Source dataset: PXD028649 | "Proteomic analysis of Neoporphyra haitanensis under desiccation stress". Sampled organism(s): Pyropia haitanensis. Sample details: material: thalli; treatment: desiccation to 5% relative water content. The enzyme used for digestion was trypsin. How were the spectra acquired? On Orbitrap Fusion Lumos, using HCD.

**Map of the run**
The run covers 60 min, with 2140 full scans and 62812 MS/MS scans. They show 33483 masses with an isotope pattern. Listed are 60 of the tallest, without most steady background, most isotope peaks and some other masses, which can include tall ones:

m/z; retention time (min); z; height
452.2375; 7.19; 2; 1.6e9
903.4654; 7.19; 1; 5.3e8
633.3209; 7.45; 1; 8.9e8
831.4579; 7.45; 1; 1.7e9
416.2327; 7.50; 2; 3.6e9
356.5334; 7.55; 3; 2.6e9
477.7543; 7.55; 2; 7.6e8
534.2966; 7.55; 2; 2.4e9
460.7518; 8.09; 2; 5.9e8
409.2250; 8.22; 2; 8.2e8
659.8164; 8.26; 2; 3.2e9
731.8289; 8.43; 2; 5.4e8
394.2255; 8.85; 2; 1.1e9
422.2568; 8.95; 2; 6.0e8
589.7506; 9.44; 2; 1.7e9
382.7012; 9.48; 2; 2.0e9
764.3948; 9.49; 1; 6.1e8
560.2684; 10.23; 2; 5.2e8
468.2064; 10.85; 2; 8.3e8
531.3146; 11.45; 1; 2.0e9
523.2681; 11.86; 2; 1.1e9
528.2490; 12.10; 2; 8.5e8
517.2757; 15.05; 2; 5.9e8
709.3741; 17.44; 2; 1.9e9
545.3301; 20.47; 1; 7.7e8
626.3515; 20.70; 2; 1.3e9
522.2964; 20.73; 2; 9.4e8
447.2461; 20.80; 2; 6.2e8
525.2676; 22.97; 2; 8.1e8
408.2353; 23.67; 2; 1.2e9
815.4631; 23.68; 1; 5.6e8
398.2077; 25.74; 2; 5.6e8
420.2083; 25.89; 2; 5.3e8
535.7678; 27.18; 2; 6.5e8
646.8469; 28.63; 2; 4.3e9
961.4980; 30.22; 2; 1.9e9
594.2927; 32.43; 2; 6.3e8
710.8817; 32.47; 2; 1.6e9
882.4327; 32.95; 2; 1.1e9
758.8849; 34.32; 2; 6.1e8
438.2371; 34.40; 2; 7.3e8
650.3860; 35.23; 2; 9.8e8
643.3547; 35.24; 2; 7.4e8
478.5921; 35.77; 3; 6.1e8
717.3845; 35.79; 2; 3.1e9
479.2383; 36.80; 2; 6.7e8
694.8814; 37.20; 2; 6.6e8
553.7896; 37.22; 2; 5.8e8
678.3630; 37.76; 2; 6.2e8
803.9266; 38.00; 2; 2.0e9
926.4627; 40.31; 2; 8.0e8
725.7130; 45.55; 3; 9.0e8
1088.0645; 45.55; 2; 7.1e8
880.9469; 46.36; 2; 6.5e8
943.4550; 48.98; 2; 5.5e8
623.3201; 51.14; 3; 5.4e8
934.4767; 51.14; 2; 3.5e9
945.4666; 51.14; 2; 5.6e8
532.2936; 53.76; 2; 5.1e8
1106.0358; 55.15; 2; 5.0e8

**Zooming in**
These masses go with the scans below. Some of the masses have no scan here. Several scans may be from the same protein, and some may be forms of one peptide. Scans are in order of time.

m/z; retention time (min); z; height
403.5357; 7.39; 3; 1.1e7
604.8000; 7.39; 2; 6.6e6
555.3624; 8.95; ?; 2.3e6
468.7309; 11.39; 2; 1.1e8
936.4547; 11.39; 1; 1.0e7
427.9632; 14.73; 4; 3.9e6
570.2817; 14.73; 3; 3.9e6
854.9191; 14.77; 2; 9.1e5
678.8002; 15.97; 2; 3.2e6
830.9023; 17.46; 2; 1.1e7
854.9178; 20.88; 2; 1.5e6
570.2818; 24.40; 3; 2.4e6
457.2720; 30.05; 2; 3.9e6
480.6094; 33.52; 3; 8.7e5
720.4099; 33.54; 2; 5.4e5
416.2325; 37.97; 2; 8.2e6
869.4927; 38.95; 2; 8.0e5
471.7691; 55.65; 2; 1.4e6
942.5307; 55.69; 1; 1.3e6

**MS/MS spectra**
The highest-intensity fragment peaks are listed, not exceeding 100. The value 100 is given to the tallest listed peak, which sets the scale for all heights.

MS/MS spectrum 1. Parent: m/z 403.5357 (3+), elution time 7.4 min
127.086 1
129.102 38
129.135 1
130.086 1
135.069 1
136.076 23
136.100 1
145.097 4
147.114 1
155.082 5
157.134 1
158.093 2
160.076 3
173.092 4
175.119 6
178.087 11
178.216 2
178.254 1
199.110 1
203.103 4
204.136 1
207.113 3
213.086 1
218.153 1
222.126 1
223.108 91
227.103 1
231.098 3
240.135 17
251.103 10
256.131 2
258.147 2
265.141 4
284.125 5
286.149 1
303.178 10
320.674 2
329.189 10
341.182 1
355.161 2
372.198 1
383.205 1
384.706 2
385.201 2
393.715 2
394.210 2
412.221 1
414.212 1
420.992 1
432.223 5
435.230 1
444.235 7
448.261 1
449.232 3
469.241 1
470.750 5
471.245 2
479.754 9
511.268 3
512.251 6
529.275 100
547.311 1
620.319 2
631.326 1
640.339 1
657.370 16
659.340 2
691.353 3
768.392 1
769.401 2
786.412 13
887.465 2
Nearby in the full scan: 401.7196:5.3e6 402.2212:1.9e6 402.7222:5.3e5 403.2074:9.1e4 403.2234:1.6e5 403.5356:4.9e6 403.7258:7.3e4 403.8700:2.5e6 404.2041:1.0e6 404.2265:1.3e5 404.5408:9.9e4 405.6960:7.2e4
Possible identities:
1) SYATEKPEGAR - 99%
Protein: Ribulose bisphosphate carboxylase small subunit (rbcS, Q760R4, Pyropia haitanensis)
Labelled peaks:
136.076 immonium Y
145.097 internal AT-CO
155.082 internal AT-H2O
158.093 y1-NH3
173.092 internal AT
175.119 y1
199.110 internal PE-CO
203.103 internal TE-CO
213.086 internal TE-H2O
223.108 a2
227.103 internal PE
231.098 internal TE
240.135 internal EK-H2O
251.103 b2
258.147 internal EK
265.141 y5++
284.125 internal PEG
286.149 y3-NH3
303.178 y3
320.674 y6-NH3++
329.189 y6++
355.161 internal PEGA
384.706 y7-H2O++
385.201 y7-NH3++
393.715 y7++
412.221 internal KPEG
414.212 y4-H2O
432.223 y4
435.230 y8-H2O++
444.235 y8++
470.750 y9-H2O++
471.245 y9-NH3++
479.754 y9++
511.268 y5-H2O
512.251 y5-NH3
529.275 y5
640.339 y6-NH3
657.370 y6
786.412 y7
887.465 y8

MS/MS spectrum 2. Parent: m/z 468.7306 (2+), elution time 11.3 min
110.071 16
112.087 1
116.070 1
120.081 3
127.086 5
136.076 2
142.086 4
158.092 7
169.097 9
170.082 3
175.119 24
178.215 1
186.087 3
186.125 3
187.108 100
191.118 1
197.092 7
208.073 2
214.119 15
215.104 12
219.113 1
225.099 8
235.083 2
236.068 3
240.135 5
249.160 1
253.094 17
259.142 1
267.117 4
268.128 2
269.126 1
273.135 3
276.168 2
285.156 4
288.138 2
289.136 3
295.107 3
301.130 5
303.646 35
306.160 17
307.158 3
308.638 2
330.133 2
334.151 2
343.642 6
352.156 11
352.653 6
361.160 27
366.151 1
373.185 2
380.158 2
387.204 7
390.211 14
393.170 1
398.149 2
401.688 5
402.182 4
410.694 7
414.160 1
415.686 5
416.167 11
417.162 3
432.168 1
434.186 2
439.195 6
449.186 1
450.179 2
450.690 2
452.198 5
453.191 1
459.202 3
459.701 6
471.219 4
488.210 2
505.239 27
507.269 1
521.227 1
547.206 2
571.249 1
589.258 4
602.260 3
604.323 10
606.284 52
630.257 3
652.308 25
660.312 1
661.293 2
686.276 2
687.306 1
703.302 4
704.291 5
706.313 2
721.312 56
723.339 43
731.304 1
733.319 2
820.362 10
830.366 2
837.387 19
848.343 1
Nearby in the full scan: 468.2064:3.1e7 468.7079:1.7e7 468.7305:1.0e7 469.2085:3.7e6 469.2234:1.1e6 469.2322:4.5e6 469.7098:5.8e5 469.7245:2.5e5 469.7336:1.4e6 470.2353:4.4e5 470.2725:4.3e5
Possible identities:
1) VNAFDNTR - 99%
Protein: Ribulose bisphosphate carboxylase small subunit (rbcS, Q760R4, Pyropia haitanensis)
Labelled peaks:
112.087 immonium R-NH3
120.081 immonium F
158.092 y1-NH3
175.119 y1
186.125 a2
197.092 b2-NH3
214.119 b2
259.142 y2-NH3
268.128 b3-NH3
276.168 y2
285.156 b3
373.185 y3-NH3
390.211 y3
488.210 y4-NH3
505.239 y4
652.308 y5
661.293 b6
706.313 y6-NH3
723.339 y6
820.362 y7-NH3
837.387 y7
Probably co-isolated: DVDHYMR [z=2] - b2 215.104, y2 306.160, b3 330.133, y4 606.284, b5 630.257, y5 721.312

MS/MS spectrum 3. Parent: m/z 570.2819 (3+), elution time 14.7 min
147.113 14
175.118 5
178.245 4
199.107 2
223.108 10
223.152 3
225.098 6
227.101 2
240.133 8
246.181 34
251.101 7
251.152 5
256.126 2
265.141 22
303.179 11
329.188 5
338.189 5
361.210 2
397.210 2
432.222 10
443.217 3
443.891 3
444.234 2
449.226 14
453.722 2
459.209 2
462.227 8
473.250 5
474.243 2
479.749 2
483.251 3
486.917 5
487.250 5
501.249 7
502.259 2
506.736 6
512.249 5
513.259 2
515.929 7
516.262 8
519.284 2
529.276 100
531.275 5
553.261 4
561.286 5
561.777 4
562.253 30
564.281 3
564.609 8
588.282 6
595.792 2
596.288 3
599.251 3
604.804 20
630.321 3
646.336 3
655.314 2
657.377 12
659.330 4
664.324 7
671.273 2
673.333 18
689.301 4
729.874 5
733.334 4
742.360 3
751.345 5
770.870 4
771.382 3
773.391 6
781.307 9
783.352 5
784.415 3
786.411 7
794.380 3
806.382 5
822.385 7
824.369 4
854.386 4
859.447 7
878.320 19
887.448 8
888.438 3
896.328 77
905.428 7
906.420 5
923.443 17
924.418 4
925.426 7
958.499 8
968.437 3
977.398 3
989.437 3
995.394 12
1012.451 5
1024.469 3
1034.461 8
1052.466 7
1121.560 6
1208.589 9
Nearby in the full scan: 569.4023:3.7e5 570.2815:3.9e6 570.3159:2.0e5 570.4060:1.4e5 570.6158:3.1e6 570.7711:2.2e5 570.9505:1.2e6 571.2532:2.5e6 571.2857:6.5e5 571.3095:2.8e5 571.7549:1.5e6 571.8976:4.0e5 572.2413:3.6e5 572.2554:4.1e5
Against scan 1, this peptide measures about 500.24 Da heavier. Recurring here: that scan's y5, y5++, y6, y6++, y7, y8, y8++ and y9++. Shifted by that mass: that scan's b2 to 751.345 (b6 here).
Possible identities:
1) YSLHSYATEKPEGAR - 99%
Protein: Ribulose bisphosphate carboxylase small subunit (rbcS, Q760R4, Pyropia haitanensis)
Labelled peaks:
175.118 y1
199.107 internal PE-CO
223.108 a2
225.098 internal HS
227.101 internal PE
251.101 b2
251.152 internal LH
265.141 y5++
303.179 y3
329.188 y6++
432.222 y4
444.234 y8++
449.226 y12+++
473.250 a4
479.749 y9++
486.917 y13+++
487.250 y13+++ isotope
501.249 b4
512.249 y5-NH3
515.929 y14+++
516.262 y14+++ isotope
529.276 y5
561.286 y10++
564.281 precursor-H2O+++
564.609 precursor-NH3+++
588.282 b5
595.792 y11-H2O++
596.288 y11-NH3++
604.804 y11++
657.377 y6
664.324 y12-H2O++
673.333 y12++
729.874 y13++
733.334 b6-H2O
751.345 b6
773.391 y14++
786.411 y7
822.385 b7
887.448 y8
905.428 b8-H2O
923.443 b8
958.499 y9
1034.461 b9-H2O
1052.466 b9
1121.560 y10
1208.589 y11

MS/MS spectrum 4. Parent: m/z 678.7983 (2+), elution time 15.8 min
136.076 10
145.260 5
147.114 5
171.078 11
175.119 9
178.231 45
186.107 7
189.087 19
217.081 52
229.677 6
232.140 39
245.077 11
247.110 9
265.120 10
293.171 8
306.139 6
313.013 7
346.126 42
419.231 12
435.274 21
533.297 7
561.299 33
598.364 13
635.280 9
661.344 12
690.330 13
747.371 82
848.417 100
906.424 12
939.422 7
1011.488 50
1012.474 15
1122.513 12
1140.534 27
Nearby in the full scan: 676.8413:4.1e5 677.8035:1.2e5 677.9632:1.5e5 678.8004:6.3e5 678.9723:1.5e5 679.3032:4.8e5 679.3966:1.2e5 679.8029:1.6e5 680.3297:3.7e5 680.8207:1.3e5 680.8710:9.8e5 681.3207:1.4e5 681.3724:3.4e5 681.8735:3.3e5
Possible identities: unknown

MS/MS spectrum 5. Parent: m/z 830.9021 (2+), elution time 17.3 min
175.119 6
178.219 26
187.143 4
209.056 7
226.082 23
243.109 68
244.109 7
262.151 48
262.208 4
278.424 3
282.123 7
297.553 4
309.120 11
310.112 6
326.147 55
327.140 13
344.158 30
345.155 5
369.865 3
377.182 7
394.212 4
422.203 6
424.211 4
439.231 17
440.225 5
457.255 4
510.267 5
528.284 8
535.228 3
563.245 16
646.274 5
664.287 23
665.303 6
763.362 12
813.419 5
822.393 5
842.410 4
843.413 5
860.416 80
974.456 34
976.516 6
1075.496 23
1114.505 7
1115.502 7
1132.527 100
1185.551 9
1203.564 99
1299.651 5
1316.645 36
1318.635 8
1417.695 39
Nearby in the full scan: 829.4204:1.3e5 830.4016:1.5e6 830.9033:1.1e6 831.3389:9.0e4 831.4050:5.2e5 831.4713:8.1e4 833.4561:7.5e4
Possible identities:
1) NETLAGTNPVTGEDSR - 90%
Protein: Uncharacterized protein (I4F81_003525, A0ACC3BSK8, Pyropia yezoensis)
Labelled peaks:
175.119 y1
226.082 b2-H2O
262.151 y2
344.158 internal AGTN
377.182 y3
422.203 y8-NH3++
563.245 y5
646.274 y6-H2O
664.287 y6
763.362 y7
822.393 precursor-NH3++
842.410 y8-H2O
860.416 y8
974.456 y9
1075.496 y10
1114.505 y11-H2O
1115.502 y11-NH3
1132.527 y11
1185.551 y12-H2O
1203.564 y12
1316.645 y13
1417.695 y14

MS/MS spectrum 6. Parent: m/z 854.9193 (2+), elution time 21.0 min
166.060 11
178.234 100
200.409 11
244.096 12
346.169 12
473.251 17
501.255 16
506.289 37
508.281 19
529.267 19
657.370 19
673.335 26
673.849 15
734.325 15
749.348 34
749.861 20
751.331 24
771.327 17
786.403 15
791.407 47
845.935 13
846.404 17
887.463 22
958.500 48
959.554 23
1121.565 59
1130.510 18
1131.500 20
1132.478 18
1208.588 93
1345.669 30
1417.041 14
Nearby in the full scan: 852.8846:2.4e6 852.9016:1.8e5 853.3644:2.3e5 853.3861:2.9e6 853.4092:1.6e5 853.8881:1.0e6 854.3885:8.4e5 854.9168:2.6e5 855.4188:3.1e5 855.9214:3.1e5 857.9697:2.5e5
Same neutral mass as scan 3, in a different charge state, but 6 min later. Recurring here: that scan's y5, y6, y7, y8, y9, y10, y11 and y12++.
Possible identities:
1) YSLHSYATEKPEGAR - 99%
Protein: Ribulose bisphosphate carboxylase small subunit (rbcS, Q760R4, Pyropia haitanensis)
Labelled peaks:
473.251 a4
501.255 b4
529.267 y5
657.370 y6
673.335 y12++
751.331 b6
786.403 y7
846.404 precursor-NH3++
887.463 y8
958.500 y9
1121.565 y10
1208.588 y11
1345.669 y12

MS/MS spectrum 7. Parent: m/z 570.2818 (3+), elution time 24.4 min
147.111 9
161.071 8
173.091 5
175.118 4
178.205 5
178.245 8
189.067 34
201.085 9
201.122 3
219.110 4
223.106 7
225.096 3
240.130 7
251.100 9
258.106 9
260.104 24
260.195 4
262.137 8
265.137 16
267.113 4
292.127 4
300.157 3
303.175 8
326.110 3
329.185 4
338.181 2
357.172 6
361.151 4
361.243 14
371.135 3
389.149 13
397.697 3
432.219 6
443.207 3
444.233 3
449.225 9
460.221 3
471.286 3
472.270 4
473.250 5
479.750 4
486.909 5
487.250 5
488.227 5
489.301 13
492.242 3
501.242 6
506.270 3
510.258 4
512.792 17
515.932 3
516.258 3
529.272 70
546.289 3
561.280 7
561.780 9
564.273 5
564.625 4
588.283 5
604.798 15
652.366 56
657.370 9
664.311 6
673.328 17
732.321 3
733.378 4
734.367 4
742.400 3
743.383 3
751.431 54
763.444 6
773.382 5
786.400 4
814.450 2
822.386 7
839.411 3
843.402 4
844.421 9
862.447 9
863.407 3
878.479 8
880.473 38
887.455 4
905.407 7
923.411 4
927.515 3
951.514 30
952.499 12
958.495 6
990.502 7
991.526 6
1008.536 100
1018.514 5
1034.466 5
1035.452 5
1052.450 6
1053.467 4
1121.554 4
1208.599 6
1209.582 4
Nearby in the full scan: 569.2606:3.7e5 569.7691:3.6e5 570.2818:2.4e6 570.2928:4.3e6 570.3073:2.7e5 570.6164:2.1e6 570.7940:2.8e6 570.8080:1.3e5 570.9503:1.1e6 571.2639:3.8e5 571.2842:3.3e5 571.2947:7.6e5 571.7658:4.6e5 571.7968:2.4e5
Same precursor as scan 3, but 10 min later. Recurring here: scan 3's y9, y9++, y10, y10++, y11, y11++, y12++ and y14++.
Possible identities:
1) YSLHSYATEKPEGAR - 99%
Protein: Ribulose bisphosphate carboxylase small subunit (rbcS, Q760R4, Pyropia haitanensis)
Labelled peaks:
175.118 y1
223.106 a2
251.100 b2
258.106 internal EGA
265.137 y5++
303.175 y3
329.185 y6++
338.181 internal SLH
432.219 y4
444.233 y8++
473.250 a4
479.750 y9++
501.242 b4
529.272 y5
561.280 y10++
561.780 y10++ isotope
564.273 precursor-H2O+++
588.283 b5
604.798 y11++
657.370 y6
664.311 y12-H2O++
673.328 y12++
773.382 y14++
786.400 y7
822.386 b7
887.455 y8
905.407 b8-H2O
923.411 b8
958.495 y9
1034.466 b9-H2O
1052.450 b9
1121.554 y10
1208.599 y11

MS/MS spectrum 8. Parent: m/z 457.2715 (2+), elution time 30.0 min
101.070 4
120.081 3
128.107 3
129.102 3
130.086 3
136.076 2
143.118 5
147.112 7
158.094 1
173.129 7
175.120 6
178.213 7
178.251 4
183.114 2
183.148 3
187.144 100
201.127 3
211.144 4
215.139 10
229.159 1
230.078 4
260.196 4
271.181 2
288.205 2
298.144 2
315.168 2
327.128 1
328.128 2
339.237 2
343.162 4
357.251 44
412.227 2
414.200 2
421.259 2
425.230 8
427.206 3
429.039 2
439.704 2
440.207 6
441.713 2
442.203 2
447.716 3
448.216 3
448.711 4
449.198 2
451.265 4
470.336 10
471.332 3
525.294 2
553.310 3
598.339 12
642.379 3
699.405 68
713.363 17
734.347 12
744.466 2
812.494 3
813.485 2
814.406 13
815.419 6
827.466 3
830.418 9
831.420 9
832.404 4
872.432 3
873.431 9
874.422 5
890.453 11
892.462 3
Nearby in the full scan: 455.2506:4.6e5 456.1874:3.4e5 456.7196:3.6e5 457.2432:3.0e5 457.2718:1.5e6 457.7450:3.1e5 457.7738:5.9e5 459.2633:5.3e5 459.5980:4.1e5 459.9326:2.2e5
Possible identities:
1) TLGGDLPLK - 99%
Protein: Uncharacterized protein (I4F81_004791, A0ACC3BW13, Pyropia yezoensis)
Labelled peaks:
129.102 y1-H2O
130.086 y1-NH3
147.112 y1
183.148 internal LP-CO
187.144 a2
211.144 internal LP
215.139 b2
230.078 internal GGD
260.196 y2
343.162 internal LGGD
357.251 y3
470.336 y4
642.379 y6
699.405 y7
812.494 y8

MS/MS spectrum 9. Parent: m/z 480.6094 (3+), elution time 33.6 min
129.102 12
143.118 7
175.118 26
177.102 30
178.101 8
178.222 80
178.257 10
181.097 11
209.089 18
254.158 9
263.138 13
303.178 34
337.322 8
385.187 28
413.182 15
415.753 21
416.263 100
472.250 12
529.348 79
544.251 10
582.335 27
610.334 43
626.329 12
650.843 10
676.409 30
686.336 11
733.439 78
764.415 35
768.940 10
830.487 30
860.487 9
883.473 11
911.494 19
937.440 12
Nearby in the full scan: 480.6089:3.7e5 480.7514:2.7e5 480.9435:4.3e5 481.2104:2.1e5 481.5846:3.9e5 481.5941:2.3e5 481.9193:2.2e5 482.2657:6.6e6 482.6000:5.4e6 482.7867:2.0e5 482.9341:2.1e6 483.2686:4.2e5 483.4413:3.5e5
Possible identities:
1) RPINEPGFLLQR - 99%
Protein: Ribulose bisphosphate carboxylase small subunit (rbcS, Q760R4, Pyropia haitanensis)
Labelled peaks:
175.118 y1
254.158 b2
303.178 y2
415.753 y7++
416.263 y3
529.348 y4
582.335 a5
610.334 b5
676.409 y5
733.439 y6
764.415 b7
830.487 y7

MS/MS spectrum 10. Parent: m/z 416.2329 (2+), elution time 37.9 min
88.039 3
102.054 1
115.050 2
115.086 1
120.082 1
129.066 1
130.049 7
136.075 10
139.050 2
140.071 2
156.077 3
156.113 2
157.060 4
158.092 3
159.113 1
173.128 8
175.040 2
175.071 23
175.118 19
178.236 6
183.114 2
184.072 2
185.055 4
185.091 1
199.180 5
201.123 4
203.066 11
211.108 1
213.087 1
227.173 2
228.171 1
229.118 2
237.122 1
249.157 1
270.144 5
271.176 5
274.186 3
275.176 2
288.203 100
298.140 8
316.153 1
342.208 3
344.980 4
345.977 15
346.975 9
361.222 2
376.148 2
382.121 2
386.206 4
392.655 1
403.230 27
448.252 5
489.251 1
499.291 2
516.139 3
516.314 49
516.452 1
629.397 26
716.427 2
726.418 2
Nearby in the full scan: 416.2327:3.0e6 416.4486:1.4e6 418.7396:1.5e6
Possible identities:
1) DSLLDLR - 99%
Protein: Uncharacterized protein (I4F81_003525, A0ACC3BSK8, Pyropia yezoensis)
Labelled peaks:
88.039 a1
158.092 y1-NH3
173.128 internal SL-CO
175.071 a2
175.118 y1
183.114 internal SL-H2O
185.055 b2-H2O
199.180 internal LL-CO
201.123 internal SL
203.066 b2
227.173 internal LL
229.118 internal LD
271.176 y2-NH3
288.203 y2
298.140 b3-H2O
316.153 b3
386.206 y3-NH3
403.230 y3
499.291 y4-NH3
516.314 y4
629.397 y5
716.427 y6

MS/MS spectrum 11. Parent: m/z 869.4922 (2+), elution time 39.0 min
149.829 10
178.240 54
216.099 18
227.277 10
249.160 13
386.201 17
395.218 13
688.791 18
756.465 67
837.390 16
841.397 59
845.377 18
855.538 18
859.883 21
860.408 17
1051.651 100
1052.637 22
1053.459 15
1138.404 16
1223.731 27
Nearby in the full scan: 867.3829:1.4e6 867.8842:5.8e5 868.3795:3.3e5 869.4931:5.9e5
Possible identities:
1) NTVAETAPVVPISAQLK - 90%
Protein: Uncharacterized protein (I4F81_005199, A0ACC3BY51, Pyropia yezoensis)
Labelled peaks:
216.099 b2
386.201 b4
756.465 y7
855.538 y8
1051.651 y10
1223.731 y12

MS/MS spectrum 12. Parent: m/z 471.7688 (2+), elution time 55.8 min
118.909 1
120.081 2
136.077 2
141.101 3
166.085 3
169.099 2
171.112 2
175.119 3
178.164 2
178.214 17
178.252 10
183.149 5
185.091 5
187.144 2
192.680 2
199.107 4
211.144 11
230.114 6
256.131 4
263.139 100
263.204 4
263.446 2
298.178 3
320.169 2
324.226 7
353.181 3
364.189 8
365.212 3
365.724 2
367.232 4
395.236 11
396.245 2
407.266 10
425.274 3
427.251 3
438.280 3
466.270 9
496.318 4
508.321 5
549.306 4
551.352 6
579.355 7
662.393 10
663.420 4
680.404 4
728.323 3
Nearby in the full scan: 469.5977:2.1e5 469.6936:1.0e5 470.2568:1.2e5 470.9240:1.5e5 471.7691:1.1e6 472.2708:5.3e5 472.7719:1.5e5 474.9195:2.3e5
Possible identities:
1) APSPLLTPF - 99%
Protein: Uncharacterized protein (I4F81_004791, A0ACC3BW13, Pyropia yezoensis)
Labelled peaks:
120.081 immonium F
141.101 a2
166.085 y1
169.099 b2
183.149 internal PL-CO
199.107 internal TP
211.144 internal PL
256.131 b3
263.139 y2
298.178 internal SPL
353.181 b4
364.189 y3
466.270 b5
579.355 b6
662.393 b7-H2O
680.404 b7

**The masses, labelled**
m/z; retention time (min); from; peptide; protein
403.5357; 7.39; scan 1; SYATEKPEGAR; rbcS
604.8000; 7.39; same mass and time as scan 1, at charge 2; SYATEKPEGAR; rbcS
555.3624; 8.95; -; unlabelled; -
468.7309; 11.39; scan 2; VNAFDNTR; rbcS
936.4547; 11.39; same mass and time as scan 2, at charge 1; VNAFDNTR; rbcS
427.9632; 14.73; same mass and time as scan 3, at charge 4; YSLHSYATEKPEGAR; rbcS
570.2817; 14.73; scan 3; YSLHSYATEKPEGAR; rbcS
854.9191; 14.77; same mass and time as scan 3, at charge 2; YSLHSYATEKPEGAR; rbcS
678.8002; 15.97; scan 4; unlabelled; -
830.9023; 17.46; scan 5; NETLAGTNPVTGEDSR; Uncharacterized protein (A0ACC3BSK8)
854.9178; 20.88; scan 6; YSLHSYATEKPEGAR; rbcS
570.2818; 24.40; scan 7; YSLHSYATEKPEGAR; rbcS
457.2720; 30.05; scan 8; TLGGDLPLK; Uncharacterized protein (A0ACC3BW13)
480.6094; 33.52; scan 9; RPINEPGFLLQR; rbcS
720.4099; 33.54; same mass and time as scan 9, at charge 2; RPINEPGFLLQR; rbcS
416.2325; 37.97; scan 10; DSLLDLR; Uncharacterized protein (A0ACC3BSK8)
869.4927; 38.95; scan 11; NTVAETAPVVPISAQLK; Uncharacterized protein (A0ACC3BY51)
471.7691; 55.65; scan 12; APSPLLTPF; Uncharacterized protein (A0ACC3BW13)
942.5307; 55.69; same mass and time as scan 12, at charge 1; APSPLLTPF; Uncharacterized protein (A0ACC3BW13)

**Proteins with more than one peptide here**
- Scans 1, 2, 3, 6, 7 and 9: 4 peptides of Ribulose bisphosphate carboxylase small subunit (rbcS, Q760R4, Pyropia haitanensis). These scans cover residues 82-89, 102-113 and 123-137 of its 138 residues.
- Scans 5 and 10: 2 peptides of Uncharacterized protein (I4F81_003525, A0ACC3BSK8, Pyropia yezoensis). These scans cover residues 96-102 and 207-222 of its 228 residues.
- Scans 8 and 12: 2 peptides of Uncharacterized protein (I4F81_004791, A0ACC3BW13, Pyropia yezoensis). These scans cover residues 2-19 of its 368 residues.